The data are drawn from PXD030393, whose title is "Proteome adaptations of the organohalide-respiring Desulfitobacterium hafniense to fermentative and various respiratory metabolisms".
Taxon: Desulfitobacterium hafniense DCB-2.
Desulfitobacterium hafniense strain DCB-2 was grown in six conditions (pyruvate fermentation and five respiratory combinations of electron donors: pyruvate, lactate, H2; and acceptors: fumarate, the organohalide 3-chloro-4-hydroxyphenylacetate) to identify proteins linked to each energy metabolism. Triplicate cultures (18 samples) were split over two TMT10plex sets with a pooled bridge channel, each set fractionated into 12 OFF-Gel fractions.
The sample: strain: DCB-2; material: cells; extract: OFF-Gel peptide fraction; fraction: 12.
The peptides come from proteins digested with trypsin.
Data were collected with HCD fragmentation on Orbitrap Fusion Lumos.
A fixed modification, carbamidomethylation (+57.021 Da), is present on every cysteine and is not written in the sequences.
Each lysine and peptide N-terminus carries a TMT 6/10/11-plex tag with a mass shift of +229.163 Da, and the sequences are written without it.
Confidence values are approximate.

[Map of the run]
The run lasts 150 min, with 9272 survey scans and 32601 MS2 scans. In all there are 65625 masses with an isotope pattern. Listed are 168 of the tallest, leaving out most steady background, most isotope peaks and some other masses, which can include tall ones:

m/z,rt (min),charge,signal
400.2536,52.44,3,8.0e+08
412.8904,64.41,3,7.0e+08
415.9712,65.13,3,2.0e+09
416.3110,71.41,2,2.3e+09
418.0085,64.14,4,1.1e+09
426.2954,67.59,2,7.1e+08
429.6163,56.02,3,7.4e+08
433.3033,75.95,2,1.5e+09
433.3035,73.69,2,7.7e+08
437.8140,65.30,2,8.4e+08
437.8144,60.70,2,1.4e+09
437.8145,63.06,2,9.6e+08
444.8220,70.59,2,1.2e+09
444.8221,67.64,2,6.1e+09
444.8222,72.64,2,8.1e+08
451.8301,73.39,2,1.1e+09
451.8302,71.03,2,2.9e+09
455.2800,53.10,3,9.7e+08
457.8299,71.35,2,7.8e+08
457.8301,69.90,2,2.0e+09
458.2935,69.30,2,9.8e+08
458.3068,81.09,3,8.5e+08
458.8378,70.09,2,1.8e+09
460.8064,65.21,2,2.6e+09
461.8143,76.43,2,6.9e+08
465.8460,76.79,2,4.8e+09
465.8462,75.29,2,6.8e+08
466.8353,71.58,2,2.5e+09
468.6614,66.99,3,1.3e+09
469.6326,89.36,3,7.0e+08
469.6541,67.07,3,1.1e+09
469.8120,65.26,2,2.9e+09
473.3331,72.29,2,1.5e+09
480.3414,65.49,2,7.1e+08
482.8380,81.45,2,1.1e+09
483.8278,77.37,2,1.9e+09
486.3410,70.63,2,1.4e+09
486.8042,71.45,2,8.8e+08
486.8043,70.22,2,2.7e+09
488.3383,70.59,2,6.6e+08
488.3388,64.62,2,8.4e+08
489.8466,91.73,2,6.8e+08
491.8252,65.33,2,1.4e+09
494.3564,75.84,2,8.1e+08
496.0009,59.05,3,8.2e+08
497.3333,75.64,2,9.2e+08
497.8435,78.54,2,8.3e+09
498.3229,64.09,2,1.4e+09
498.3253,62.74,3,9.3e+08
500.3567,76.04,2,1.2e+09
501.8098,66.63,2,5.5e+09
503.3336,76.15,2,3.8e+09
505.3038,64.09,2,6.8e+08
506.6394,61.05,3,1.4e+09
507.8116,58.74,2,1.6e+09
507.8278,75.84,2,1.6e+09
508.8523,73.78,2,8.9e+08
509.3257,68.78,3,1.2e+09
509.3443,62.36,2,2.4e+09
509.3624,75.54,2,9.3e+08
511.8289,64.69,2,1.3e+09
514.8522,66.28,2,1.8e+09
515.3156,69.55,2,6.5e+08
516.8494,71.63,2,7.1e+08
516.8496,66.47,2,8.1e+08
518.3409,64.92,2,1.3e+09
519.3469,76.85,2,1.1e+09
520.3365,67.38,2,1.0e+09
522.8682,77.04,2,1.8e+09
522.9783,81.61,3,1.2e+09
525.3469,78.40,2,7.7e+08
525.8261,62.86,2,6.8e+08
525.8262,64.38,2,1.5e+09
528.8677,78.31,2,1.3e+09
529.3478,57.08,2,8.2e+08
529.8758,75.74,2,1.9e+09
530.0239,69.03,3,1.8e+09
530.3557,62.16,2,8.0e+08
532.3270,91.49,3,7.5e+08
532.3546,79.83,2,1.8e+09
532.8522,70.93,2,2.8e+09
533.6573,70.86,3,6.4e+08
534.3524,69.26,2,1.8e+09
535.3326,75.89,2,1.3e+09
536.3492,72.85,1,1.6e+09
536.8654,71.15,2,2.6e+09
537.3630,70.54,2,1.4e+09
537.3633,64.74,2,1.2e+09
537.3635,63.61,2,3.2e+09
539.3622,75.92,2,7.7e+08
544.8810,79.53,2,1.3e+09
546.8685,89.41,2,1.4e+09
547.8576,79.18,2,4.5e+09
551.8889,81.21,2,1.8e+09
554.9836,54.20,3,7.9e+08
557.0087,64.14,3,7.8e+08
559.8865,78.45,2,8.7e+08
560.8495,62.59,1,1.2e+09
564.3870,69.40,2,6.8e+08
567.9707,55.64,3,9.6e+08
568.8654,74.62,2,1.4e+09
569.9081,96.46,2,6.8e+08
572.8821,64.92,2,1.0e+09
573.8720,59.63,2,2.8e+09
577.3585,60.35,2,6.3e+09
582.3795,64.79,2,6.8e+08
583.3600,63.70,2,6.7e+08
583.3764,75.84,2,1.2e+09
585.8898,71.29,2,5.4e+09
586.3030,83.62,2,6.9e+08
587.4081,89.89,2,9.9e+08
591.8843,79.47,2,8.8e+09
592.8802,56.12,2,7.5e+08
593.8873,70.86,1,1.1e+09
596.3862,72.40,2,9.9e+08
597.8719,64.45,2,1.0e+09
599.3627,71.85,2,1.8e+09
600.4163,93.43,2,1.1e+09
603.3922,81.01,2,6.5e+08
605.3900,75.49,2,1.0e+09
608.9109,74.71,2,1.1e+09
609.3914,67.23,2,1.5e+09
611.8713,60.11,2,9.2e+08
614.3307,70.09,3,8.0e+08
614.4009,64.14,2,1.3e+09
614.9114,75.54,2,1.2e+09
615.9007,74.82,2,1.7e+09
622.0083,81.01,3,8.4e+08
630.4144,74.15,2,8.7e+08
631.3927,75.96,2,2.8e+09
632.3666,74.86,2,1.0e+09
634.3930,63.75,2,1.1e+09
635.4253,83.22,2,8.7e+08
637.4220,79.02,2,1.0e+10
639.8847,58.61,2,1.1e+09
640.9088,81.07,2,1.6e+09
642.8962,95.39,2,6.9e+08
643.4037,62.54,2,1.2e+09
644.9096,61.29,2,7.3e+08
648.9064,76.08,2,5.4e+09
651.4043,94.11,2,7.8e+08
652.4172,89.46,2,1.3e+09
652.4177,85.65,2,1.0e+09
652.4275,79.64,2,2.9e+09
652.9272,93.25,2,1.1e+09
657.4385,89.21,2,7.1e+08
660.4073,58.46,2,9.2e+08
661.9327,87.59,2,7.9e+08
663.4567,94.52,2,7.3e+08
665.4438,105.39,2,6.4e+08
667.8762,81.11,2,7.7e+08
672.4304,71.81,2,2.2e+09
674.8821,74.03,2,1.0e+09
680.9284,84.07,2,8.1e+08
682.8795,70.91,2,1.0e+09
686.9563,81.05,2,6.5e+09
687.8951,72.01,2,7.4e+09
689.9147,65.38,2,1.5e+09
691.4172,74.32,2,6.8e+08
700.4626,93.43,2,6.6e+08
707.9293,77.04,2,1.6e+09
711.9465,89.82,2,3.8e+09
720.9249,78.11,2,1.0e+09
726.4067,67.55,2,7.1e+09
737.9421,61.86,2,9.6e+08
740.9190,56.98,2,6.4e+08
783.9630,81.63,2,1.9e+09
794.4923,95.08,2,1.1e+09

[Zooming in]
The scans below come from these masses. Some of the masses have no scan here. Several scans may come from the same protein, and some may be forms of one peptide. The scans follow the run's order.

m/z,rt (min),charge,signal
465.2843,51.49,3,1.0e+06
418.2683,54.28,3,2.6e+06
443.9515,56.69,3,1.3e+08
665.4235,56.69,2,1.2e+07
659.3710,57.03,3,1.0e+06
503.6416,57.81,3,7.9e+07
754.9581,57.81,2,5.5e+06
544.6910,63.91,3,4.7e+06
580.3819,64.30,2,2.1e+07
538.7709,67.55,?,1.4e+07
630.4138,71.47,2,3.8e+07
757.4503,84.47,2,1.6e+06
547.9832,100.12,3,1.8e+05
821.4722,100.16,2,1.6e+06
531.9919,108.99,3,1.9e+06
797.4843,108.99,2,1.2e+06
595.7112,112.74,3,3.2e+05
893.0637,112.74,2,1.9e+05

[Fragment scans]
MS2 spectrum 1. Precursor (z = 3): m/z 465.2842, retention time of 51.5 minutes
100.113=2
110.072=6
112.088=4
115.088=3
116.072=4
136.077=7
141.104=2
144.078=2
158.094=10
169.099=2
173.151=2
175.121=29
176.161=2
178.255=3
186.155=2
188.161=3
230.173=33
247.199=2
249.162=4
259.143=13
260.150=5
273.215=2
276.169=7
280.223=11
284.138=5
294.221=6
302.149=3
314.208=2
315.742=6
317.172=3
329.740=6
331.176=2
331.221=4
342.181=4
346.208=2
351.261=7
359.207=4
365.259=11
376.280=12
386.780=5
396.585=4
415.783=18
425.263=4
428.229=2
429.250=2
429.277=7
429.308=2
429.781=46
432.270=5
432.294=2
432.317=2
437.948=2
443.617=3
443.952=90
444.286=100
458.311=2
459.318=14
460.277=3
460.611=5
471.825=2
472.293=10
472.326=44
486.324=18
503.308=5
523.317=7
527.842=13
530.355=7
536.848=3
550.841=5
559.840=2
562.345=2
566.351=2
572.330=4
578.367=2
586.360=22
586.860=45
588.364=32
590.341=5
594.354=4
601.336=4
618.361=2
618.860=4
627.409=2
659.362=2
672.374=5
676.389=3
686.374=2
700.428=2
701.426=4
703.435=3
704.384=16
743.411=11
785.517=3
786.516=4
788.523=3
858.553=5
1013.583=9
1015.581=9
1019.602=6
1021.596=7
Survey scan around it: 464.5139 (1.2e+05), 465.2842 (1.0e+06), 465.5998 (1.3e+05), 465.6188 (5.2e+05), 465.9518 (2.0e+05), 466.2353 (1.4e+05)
Suggested sequence: KAAEIM(ox)TR - 0.90
Peak assignments: 175.12: y1 | 276.17: y2 | 294.22: b1²⁺ | 329.74: b2²⁺ | 365.26: b3²⁺ | 858.55: b4 | 429.78: b4²⁺ | 486.32: b5²⁺ | 559.84: b6²⁺ | 158.09: y1-NH3 | 259.14: y2-NH3 | 359.21: y3-CH4SO | 472.29: y4-CH4SO | 601.34: y5-CH4SO | 672.37: y6-CH4SO | 743.41: y7-CH4SO | 550.84: b6-H2O²⁺ | 443.95: precursor-CH4SO³⁺ | 112.09: imm. R-NH3 | 230.17: whole tag | 444.29: precursor-CH4SO³⁺ M+1

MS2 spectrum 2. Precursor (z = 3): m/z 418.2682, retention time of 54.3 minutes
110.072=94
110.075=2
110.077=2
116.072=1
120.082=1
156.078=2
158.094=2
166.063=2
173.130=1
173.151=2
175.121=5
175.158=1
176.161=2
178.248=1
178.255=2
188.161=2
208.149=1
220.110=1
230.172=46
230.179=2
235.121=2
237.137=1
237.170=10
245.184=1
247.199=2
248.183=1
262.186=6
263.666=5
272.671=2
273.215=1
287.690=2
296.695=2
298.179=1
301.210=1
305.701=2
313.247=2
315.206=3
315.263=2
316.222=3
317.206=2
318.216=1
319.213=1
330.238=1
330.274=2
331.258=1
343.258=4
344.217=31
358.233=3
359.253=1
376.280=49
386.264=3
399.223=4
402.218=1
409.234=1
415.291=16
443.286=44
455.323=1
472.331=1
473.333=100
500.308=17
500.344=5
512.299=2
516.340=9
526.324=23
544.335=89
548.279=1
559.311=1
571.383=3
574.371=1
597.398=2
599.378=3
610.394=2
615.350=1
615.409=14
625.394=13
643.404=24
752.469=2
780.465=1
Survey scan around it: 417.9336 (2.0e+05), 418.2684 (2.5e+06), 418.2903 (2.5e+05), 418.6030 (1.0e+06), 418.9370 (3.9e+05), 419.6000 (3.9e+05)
Suggested sequence: NVTVHPK - 0.98
Peak assignments: 376.28: y1 | 473.33: y2 | 237.17: y2²⁺ | 610.39: y3 | 305.70: y3²⁺ | 344.22: b1 | 443.29: b2 | 544.34: b3 | 643.40: b4 | 780.47: b5 | 359.25: y1-NH3 | 455.32: y2-H2O | 526.32: b3-H2O | 625.39: b4-H2O | 316.22: a1 | 415.29: a2 | 516.34: a3 | 615.41: a4 | 752.47: a5 | 235.12: int HP | 237.14: int VH | 110.07: imm. H | 230.17: whole tag

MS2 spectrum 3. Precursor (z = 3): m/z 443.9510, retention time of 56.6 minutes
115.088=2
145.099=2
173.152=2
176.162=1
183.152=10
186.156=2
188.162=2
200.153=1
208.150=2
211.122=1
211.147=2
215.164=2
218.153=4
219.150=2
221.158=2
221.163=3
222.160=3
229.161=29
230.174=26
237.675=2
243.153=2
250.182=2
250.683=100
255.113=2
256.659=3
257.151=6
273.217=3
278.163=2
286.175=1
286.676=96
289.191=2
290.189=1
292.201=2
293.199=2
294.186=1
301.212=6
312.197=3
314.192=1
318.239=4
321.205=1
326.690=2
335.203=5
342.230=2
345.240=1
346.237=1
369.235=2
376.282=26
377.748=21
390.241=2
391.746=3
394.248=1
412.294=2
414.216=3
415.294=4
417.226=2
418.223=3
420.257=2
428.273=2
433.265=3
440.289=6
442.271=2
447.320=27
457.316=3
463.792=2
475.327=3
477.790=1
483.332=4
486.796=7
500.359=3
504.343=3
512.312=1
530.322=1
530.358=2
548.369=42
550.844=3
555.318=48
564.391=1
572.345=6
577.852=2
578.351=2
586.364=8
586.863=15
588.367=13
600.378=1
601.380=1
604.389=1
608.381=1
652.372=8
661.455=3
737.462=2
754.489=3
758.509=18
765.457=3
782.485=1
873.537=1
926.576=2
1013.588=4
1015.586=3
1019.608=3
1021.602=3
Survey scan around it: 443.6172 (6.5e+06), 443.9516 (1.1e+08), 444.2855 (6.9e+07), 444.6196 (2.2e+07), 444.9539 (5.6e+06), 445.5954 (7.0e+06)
Suggested sequence: ARDPITAK - 0.99
Peak assignments: 376.28: y1 | 447.32: y2 | 548.37: y3 | 661.46: y4 | 758.51: y5 | 873.54: y6 | 301.21: b1 | 457.32: b2 | 229.16: b2²⁺ | 572.35: b3 | 286.68: b3²⁺ | 335.20: b4²⁺ | 782.49: b5 | 391.75: b5²⁺ | 442.27: b6²⁺ | 477.79: b7²⁺ | 530.36: y3-H2O | 440.29: b2-NH3 | 555.32: b3-NH3 | 278.16: b3-NH3²⁺ | 652.37: b4-NH3 | 326.69: b4-NH3²⁺ | 765.46: b5-NH3 | 433.27: b6-H2O²⁺ | 273.22: a1 | 754.49: a5 | 183.15: int PI-CO | 211.15: int PI | 294.19: int PIT-H2O | 312.20: int PIT | 230.17: whole tag

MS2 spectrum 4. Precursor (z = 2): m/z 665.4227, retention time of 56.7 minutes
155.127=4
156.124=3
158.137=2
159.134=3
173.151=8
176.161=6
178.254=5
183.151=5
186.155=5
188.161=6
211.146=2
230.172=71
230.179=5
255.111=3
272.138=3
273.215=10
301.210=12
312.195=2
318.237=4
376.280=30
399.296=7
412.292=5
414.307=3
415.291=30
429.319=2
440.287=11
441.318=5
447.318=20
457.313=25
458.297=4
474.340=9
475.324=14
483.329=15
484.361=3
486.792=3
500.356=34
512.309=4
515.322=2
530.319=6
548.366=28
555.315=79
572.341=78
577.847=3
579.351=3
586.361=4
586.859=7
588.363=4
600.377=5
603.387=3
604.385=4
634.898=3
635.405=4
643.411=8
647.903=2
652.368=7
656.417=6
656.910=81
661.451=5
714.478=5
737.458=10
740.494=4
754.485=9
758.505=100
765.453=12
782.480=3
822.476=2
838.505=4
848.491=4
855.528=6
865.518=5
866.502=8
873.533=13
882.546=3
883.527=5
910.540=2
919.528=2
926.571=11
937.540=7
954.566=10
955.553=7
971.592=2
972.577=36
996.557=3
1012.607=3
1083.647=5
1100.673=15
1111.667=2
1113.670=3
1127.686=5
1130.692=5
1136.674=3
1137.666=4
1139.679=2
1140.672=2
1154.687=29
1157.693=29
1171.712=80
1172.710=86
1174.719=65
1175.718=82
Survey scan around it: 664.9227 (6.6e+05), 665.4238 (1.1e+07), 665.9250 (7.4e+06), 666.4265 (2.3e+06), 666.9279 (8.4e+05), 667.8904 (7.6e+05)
Same neutral mass as scan 3, at another charge and at about the same time. Shared peaks include that scan's b3, b5, y1, y2, y3, y4, y5 and y6.
Suggested sequence: ARDPITAK - 0.99
Peak assignments: 376.28: y1 | 447.32: y2 | 548.37: y3 | 661.45: y4 | 758.51: y5 | 873.53: y6 | 515.32: y7²⁺ | 301.21: b1 | 457.31: b2 | 572.34: b3 | 782.48: b5 | 883.53: b6 | 954.57: b7 | 740.49: y5-H2O | 855.53: y6-H2O | 1012.61: y7-NH3 | 440.29: b2-NH3 | 555.32: b3-NH3 | 652.37: b4-NH3 | 765.45: b5-NH3 | 865.52: b6-H2O | 866.50: b6-NH3 | 937.54: b7-NH3 | 273.22: a1 | 429.32: a2 | 754.49: a5 | 926.57: a7 | 656.42: precursor-H2O²⁺ | 656.91: precursor-NH3²⁺ | 183.15: int PI-CO | 211.15: int PI | 272.14: int RD | 312.20: int PIT | 230.17: whole tag

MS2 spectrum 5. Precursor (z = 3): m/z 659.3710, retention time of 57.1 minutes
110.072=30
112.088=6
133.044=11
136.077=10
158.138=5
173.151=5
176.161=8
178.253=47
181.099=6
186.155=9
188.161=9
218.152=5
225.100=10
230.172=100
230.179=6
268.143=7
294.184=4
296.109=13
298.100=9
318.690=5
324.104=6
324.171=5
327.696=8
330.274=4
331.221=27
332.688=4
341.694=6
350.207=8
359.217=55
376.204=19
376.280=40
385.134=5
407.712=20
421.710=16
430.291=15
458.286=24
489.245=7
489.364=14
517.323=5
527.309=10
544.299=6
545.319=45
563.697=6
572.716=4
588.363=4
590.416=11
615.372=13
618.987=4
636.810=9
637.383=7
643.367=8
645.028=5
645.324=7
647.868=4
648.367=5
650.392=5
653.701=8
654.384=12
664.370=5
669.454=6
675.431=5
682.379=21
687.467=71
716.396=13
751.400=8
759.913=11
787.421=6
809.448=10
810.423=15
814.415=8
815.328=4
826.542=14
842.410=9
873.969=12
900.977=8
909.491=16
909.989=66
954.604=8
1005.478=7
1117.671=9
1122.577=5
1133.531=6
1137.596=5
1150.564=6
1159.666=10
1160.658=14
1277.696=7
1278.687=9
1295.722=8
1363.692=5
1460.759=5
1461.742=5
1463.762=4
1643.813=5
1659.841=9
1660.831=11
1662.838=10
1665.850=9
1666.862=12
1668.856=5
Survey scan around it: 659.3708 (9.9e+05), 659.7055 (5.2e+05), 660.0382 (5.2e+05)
Suggested sequence: EVSHCYQRPTLK - 0.99
Peak assignments: 376.28: y1 | 489.36: y2 | 590.42: y3 | 687.47: y4 | 647.87: y8²⁺ | 716.40: y9²⁺ | 759.91: y10²⁺ | 809.45: y11²⁺ | 359.22: b1 | 458.29: b2 | 545.32: b3 | 682.38: b4 | 341.69: b4²⁺ | 842.41: b5 | 421.71: b5²⁺ | 1005.48: b6 | 1133.53: b7 | 645.32: b8²⁺ | 669.45: y4-H2O | 826.54: y5-NH3 | 954.60: y6-NH3 | 1117.67: y7-NH3 | 1277.70: y8-NH3 | 751.40: y10-NH3²⁺ | 527.31: b3-H2O | 664.37: b4-H2O | 332.69: b4-H2O²⁺ | 636.81: b8-NH3²⁺ | 331.22: a1 | 430.29: a2 | 517.32: a3 | 654.38: a4 | 814.42: a5 | 653.70: precursor-NH3³⁺ | 225.10: int SH | 296.11: int CY-CO | 298.10: int HC | 324.10: int CY | 324.17: int VSH | 385.13: int SHC | 110.07: imm. H | 112.09: imm. R-NH3 | 133.04: imm. C(cam) | 136.08: imm. Y | 230.17: whole tag | 648.37: y8²⁺ M+1

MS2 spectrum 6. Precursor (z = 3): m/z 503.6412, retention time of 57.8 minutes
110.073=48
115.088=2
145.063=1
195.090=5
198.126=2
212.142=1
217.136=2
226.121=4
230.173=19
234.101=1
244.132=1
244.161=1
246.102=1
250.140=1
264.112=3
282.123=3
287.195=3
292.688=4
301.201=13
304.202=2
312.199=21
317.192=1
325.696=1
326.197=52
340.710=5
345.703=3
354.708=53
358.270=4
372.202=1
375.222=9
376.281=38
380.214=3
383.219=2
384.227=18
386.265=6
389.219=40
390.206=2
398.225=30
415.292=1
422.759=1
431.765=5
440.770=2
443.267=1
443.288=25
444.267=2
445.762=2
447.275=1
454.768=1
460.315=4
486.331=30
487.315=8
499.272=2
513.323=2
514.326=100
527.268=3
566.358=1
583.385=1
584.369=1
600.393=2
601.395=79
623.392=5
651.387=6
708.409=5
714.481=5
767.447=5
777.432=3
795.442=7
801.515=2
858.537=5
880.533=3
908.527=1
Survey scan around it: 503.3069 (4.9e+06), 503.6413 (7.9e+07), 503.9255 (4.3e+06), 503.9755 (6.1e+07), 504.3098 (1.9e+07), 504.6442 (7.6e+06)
Suggested sequence: GVGAHGSLPQK - 0.99
Peak assignments: 376.28: y1 | 601.40: y3 | 301.20: y3²⁺ | 714.48: y4 | 801.52: y5 | 858.54: y6 | 375.22: y9³⁺ | 287.20: b1 | 386.27: b2 | 443.29: b3 | 514.33: b4 | 651.39: b5 | 326.20: b5²⁺ | 708.41: b6 | 354.71: b6²⁺ | 795.44: b7 | 398.23: b7²⁺ | 908.53: b8 | 454.77: b8²⁺ | 486.33: y2-H2O | 487.32: y2-NH3 | 244.16: y2-NH3²⁺ | 583.39: y3-H2O | 584.37: y3-NH3 | 292.69: y3-NH3²⁺ | 317.19: b5-H2O²⁺ | 345.70: b6-H2O²⁺ | 777.43: b7-H2O | 389.22: b7-H2O²⁺ | 445.76: b8-H2O²⁺ | 358.27: a2 | 415.29: a3 | 623.39: a5 | 767.45: a7 | 880.53: a8 | 145.06: int GS | 195.09: int HG | 198.13: int PQ-CO | 226.12: int PQ | 264.11: int HGS-H2O | 282.12: int HGS | 110.07: imm. H | 230.17: whole tag

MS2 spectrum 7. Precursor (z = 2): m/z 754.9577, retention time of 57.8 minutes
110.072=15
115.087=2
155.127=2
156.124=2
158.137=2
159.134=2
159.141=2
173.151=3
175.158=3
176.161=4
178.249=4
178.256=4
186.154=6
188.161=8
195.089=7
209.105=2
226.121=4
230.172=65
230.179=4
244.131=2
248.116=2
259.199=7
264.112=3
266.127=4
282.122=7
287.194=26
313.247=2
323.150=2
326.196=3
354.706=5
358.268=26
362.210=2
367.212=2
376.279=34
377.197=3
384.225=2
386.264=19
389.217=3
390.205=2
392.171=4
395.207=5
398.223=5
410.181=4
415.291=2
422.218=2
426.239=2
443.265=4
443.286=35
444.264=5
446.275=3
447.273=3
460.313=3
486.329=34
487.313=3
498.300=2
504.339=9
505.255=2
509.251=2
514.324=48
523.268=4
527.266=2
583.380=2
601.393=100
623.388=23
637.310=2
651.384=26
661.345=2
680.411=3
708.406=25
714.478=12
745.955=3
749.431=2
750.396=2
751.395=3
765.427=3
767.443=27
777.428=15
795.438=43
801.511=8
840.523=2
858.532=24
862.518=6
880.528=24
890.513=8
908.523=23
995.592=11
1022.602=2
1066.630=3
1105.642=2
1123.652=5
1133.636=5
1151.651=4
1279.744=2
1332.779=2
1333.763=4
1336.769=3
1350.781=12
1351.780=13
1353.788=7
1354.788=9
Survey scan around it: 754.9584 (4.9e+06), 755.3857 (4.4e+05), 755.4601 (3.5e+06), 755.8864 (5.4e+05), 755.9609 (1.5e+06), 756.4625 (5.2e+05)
Same neutral mass as scan 6, in a different charge state and at about the same time. Recurring here: scan 6's b7, b7²⁺, b8, y1, y3, y4, y5 and y6.
Suggested sequence: GVGAHGSLPQK - 0.99
Peak assignments: 376.28: y1 | 504.34: y2 | 601.39: y3 | 714.48: y4 | 801.51: y5 | 858.53: y6 | 995.59: y7 | 498.30: y7²⁺ | 1066.63: y8 | 1123.65: y9 | 287.19: b1 | 386.26: b2 | 443.29: b3 | 514.32: b4 | 651.38: b5 | 326.20: b5²⁺ | 708.41: b6 | 354.71: b6²⁺ | 795.44: b7 | 398.22: b7²⁺ | 908.52: b8 | 1133.64: b10 | 486.33: y2-H2O | 487.31: y2-NH3 | 583.38: y3-H2O | 840.52: y6-H2O | 1105.64: y9-H2O | 777.43: b7-H2O | 389.22: b7-H2O²⁺ | 890.51: b8-H2O | 259.20: a1 | 358.27: a2 | 415.29: a3 | 623.39: a5 | 680.41: a6 | 767.44: a7 | 880.53: a8 | 745.96: precursor-H2O²⁺ | 195.09: int HG | 209.11: int AH | 226.12: int PQ | 264.11: int HGS-H2O | 266.13: int GAH | 282.12: int HGS | 323.15: int GAHG | 395.21: int HGSL | 426.24: int SLPQ | 110.07: imm. H | 230.17: whole tag

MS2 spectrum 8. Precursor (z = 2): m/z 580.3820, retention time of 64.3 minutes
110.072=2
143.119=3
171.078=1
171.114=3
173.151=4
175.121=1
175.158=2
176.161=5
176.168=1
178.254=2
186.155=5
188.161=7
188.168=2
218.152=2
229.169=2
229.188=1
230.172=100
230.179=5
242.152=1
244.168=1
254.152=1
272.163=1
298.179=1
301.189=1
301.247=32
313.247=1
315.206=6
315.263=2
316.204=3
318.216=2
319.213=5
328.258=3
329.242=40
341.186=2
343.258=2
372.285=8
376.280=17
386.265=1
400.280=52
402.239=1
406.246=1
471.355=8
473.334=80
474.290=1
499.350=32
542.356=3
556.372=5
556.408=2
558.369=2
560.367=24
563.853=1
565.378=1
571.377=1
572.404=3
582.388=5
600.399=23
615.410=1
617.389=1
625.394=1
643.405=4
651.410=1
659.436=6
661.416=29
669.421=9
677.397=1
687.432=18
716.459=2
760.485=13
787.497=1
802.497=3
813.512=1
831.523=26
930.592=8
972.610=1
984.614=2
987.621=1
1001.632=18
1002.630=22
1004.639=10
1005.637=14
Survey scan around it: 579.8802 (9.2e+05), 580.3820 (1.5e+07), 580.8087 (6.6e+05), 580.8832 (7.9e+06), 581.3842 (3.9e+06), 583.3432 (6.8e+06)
Suggested sequence: VAVTSPK - 0.99
Peak assignments: 376.28: y1 | 473.33: y2 | 560.37: y3 | 661.42: y4 | 760.49: y5 | 831.52: y6 | 329.24: b1 | 400.28: b2 | 499.35: b3 | 600.40: b4 | 687.43: b5 | 542.36: y3-H2O | 643.41: y4-H2O | 813.51: y6-H2O | 582.39: b4-H2O | 669.42: b5-H2O | 301.25: a1 | 372.29: a2 | 471.36: a3 | 572.40: a4 | 659.44: a5 | 571.38: precursor-H2O²⁺ | 143.12: int AV-CO | 171.11: int AV | 254.15: int AVT-H2O | 272.16: int AVT | 230.17: whole tag

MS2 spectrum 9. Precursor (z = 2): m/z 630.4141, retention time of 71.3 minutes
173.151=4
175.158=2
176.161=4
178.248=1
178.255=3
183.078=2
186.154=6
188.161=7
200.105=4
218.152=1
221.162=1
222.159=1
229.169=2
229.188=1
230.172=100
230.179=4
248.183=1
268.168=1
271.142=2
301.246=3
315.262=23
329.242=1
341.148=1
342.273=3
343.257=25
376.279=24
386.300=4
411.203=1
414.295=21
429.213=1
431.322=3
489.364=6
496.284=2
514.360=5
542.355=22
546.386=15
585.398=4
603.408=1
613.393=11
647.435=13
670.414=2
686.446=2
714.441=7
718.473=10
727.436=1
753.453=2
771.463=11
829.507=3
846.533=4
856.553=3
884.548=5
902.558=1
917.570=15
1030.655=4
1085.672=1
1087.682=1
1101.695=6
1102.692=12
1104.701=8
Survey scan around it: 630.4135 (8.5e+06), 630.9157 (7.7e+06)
Suggested sequence: IAQATGIK - 0.99
Peak assignments: 376.28: y1 | 489.36: y2 | 546.39: y3 | 647.44: y4 | 718.47: y5 | 846.53: y6 | 917.57: y7 | 343.26: b1 | 414.30: b2 | 542.36: b3 | 613.39: b4 | 714.44: b5 | 771.46: b6 | 884.55: b7 | 829.51: y6-NH3 | 753.45: b6-H2O | 315.26: a1 | 386.30: a2 | 514.36: a3 | 585.40: a4 | 686.45: a5 | 856.55: a7 | 200.11: int AQ | 271.14: int AQA | 230.17: whole tag

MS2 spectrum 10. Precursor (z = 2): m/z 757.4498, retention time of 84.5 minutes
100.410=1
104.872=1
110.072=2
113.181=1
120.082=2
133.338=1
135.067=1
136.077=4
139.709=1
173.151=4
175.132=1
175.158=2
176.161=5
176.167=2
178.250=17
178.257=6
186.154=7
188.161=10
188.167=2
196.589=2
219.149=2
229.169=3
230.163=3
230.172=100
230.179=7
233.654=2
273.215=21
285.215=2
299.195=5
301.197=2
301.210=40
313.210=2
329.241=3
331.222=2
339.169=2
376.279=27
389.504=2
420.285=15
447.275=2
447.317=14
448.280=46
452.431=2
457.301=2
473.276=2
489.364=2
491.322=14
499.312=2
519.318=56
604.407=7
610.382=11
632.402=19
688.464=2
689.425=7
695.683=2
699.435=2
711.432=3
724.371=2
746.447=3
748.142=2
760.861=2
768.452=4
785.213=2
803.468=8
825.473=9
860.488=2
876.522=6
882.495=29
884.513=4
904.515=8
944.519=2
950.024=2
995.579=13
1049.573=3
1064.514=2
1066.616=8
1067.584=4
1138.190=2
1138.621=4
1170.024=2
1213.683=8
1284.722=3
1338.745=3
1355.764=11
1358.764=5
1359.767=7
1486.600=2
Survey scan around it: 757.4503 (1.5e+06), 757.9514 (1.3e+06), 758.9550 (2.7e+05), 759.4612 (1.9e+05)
Suggested sequence: AFAIGGGTYAK - 0.99
Peak assignments: 376.28: y1 | 447.32: y2 | 610.38: y3 | 711.43: y4 | 768.45: y5 | 825.47: y6 | 882.50: y7 | 995.58: y8 | 1066.62: y9 | 1213.68: y10 | 301.21: b1 | 448.28: b2 | 519.32: b3 | 632.40: b4 | 689.43: b5 | 746.45: b6 | 803.47: b7 | 904.52: b8 | 1067.58: b9 | 1138.62: b10 | 1049.57: b9-H2O | 273.22: a1 | 420.29: a2 | 491.32: a3 | 604.41: a4 | 876.52: a8 | 120.08: imm. F | 136.08: imm. Y | 230.17: whole tag

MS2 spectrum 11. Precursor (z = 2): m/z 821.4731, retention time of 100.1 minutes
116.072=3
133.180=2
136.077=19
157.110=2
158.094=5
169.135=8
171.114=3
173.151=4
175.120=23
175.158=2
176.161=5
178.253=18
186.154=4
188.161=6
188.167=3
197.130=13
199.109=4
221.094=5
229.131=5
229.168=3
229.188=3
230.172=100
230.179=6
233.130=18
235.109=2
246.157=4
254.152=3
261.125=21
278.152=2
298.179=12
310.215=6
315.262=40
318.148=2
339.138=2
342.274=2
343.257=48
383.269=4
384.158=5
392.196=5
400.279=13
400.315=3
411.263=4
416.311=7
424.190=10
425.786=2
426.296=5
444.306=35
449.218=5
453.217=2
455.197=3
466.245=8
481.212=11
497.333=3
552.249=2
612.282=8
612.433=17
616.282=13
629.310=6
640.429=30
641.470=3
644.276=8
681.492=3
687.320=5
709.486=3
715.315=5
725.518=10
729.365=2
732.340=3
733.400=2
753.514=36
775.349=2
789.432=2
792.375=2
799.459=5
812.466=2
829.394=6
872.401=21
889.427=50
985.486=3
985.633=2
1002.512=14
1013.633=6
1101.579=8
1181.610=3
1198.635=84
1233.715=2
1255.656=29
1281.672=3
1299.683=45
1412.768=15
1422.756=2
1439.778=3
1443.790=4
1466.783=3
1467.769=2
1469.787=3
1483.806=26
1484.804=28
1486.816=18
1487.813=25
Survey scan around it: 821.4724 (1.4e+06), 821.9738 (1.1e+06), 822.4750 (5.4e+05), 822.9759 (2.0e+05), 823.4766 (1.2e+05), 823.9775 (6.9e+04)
Suggested sequence: ITPVIPYYGYAR - 0.99
Peak assignments: 175.12: y1 | 246.16: y2 | 466.25: y4 | 629.31: y5 | 792.38: y6 | 889.43: y7 | 1002.51: y8 | 1101.58: y9 | 1198.64: y10 | 1299.68: y11 | 343.26: b1 | 444.31: b2 | 640.43: b4 | 753.51: b5 | 1013.63: b7 | 1233.72: b9 | 157.11: y1-H2O | 158.09: y1-NH3 | 229.13: y2-NH3 | 392.20: y3-NH3 | 449.22: y4-NH3 | 612.28: y5-NH3 | 775.35: y6-NH3 | 872.40: y7-NH3 | 985.49: y8-NH3 | 1181.61: y10-NH3 | 1281.67: y11-H2O | 426.30: b2-H2O | 315.26: a1 | 416.31: a2 | 612.43: a4 | 725.52: a5 | 985.63: a7 | 812.47: precursor-H2O²⁺ | 169.14: int PV-CO | 171.11: int TP-CO | 197.13: int PV | 199.11: int TP | 221.09: int YG | 233.13: int PY-CO | 235.11: int YA | 261.13: int PY | 298.18: int TPV | 310.22: int PVI | 384.16: int YYG | 411.26: int TPVI | 424.19: int PYY | 455.20: int YGYA | 481.21: int PYYG | 644.28: int PYYGY | 715.32: int PYYGYA | 733.40: int PVIPYY | 136.08: imm. Y | 230.17: whole tag

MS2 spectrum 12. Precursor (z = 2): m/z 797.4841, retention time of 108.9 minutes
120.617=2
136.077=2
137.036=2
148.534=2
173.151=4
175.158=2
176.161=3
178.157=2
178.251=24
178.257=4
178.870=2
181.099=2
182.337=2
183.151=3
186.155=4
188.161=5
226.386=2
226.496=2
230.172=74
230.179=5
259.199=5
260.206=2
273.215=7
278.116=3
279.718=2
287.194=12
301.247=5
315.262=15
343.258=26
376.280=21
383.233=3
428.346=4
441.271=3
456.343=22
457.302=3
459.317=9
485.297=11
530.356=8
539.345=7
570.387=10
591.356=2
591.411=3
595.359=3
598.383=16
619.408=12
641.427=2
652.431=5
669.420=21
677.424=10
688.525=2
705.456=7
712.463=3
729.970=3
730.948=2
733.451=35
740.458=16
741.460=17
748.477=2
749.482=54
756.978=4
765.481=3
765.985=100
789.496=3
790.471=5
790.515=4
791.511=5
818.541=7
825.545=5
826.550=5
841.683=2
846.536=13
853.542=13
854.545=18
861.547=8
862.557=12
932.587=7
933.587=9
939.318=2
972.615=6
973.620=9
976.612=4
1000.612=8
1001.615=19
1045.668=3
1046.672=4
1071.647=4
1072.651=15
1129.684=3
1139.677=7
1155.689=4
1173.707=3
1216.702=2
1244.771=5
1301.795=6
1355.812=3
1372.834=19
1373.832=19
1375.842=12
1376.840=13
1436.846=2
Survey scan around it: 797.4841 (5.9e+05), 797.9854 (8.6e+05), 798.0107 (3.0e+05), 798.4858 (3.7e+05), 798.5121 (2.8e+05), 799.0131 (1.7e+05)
Suggested sequence: GPTLAALFAM(ox)K - 0.90
Peak assignments: 376.28: y1 | 287.19: b1 | 485.30: b3 | 598.38: b4 | 669.42: b5 | 740.46: b6 | 853.54: b7 | 1000.61: b8 | 1071.65: b9 | 459.32: y2-CH4SO | 530.36: y3-CH4SO | 677.42: y4-CH4SO | 790.52: y5-CH4SO | 861.55: y6-CH4SO | 932.59: y7-CH4SO | 1045.67: y8-CH4SO | 259.20: a1 | 457.30: a3 | 570.39: a4 | 641.43: a5 | 712.46: a6 | 825.55: a7 | 972.62: a8 | 765.48: precursor-CH4SO²⁺ | 230.17: whole tag | 826.55: a7 M+1

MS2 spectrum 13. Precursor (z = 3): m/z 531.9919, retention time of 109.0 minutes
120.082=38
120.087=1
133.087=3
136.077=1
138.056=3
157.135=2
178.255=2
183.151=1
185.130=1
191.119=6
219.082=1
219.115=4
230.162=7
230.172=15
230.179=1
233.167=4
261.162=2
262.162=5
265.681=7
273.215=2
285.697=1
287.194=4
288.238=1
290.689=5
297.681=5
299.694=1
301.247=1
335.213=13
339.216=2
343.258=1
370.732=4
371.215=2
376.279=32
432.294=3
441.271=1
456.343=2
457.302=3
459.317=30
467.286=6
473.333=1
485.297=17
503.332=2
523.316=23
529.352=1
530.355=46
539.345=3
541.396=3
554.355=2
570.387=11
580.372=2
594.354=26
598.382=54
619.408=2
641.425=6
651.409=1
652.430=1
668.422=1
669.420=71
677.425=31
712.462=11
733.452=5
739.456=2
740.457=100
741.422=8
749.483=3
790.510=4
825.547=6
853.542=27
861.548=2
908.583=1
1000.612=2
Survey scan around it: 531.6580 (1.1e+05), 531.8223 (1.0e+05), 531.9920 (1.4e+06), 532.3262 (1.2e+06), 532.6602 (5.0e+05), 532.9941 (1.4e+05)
Same neutral mass as scan 12, in a different charge state and at about the same time. Recurring here: scan 12's b1, b3, b4, b5, b6, b7, b8 and y1.
Suggested sequence: GPTLAALFAM(ox)K - 0.99
Peak assignments: 376.28: y1 | 523.32: y2 | 262.16: y2²⁺ | 594.35: y3 | 297.68: y3²⁺ | 741.42: y4 | 371.22: y4²⁺ | 287.19: b1 | 485.30: b3 | 598.38: b4 | 669.42: b5 | 740.46: b6 | 853.54: b7 | 1000.61: b8 | 459.32: y2-CH4SO | 230.16: y2-CH4SO²⁺ | 530.36: y3-CH4SO | 265.68: y3-CH4SO²⁺ | 677.43: y4-CH4SO | 339.22: y4-CH4SO²⁺ | 790.51: y5-CH4SO | 861.55: y6-CH4SO | 467.29: b3-H2O | 580.37: b4-H2O | 651.41: b5-H2O | 457.30: a3 | 570.39: a4 | 641.43: a5 | 712.46: a6 | 825.55: a7 | 157.14: int LA-CO | 185.13: int LA | 191.12: int FA-CO | 219.08: int AM(ox) | 219.12: int FA | 233.17: int LF-CO | 261.16: int LF | 120.08: imm. F | 230.17: whole tag

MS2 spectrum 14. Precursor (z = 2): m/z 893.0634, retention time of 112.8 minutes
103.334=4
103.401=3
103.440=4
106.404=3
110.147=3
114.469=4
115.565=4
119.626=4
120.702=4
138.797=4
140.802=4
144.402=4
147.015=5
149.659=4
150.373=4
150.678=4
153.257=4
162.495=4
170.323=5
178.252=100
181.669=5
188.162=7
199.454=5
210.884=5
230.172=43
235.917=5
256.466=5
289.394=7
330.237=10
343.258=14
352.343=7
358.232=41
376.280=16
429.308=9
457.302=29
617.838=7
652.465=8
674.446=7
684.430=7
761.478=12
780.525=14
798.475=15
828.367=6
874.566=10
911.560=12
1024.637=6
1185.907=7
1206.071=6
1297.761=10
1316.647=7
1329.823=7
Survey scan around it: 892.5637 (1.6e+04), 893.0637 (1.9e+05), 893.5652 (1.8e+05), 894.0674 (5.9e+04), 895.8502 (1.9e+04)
Suggested sequence: QVLNNLLSNALK - 0.99
Peak assignments: 376.28: y1 | 674.45: y4 | 761.48: y5 | 874.57: y6 | 358.23: b1 | 457.30: b2 | 684.43: b4 | 798.48: b5 | 911.56: b6 | 1024.64: b7 | 330.24: a1 | 429.31: a2 | 230.17: whole tag

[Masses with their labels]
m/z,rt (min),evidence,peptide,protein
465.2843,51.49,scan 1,KAAEIM(ox)TR,Circadian input-output histidine kinase CikA (B8FWP4)
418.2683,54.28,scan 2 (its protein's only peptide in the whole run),NVTVHPK,"Transcriptional regulator, AraC family (B8FSY0) (rests on one peptide)"
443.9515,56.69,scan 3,ARDPITAK,prs
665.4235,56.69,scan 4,ARDPITAK,prs
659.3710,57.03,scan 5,EVSHCYQRPTLK,siroheme decarboxylase (B8G2L7)
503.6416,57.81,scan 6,GVGAHGSLPQK,Dipeptidase (B8FX75)
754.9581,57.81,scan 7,GVGAHGSLPQK,Dipeptidase (B8FX75)
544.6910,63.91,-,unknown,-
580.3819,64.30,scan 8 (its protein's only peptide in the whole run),VAVTSPK,proC (rests on one peptide)
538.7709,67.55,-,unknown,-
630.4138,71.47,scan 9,IAQATGIK,siroheme decarboxylase (B8G2L7)
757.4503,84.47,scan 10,AFAIGGGTYAK,Dipeptidase (B8FX75)
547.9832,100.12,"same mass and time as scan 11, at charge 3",ITPVIPYYGYAR,prs
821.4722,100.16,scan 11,ITPVIPYYGYAR,prs
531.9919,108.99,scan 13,GPTLAALFAM(ox)K,Dipeptidase (B8FX75)
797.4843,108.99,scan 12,GPTLAALFAM(ox)K,Dipeptidase (B8FX75)
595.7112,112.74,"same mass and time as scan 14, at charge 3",QVLNNLLSNALK,Circadian input-output histidine kinase CikA (B8FWP4)
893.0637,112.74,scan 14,QVLNNLLSNALK,Circadian input-output histidine kinase CikA (B8FWP4)

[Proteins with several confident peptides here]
- Scans 1 and 14: 2 peptides of Circadian input-output histidine kinase CikA (Dhaf_4541, B8FWP4). These scans cover residues 117-124 and 518-529 of its 896 residues.
- Scans 3, 4 and 11: 2 peptides of Ribose-phosphate pyrophosphokinase (prs, B8FY56). These scans cover residues 87-98 and 105-112 of its 313 residues.
- Scans 5 and 9: 2 peptides of siroheme decarboxylase (Dhaf_3349, B8G2L7). These scans cover residues 270-281 and 306-313 of its 337 residues.
- Scans 6, 7, 10, 12 and 13: 3 peptides of Dipeptidase (Dhaf_2770, B8FX75). These scans cover residues 121-131, 265-275 and 409-419 of its 467 residues.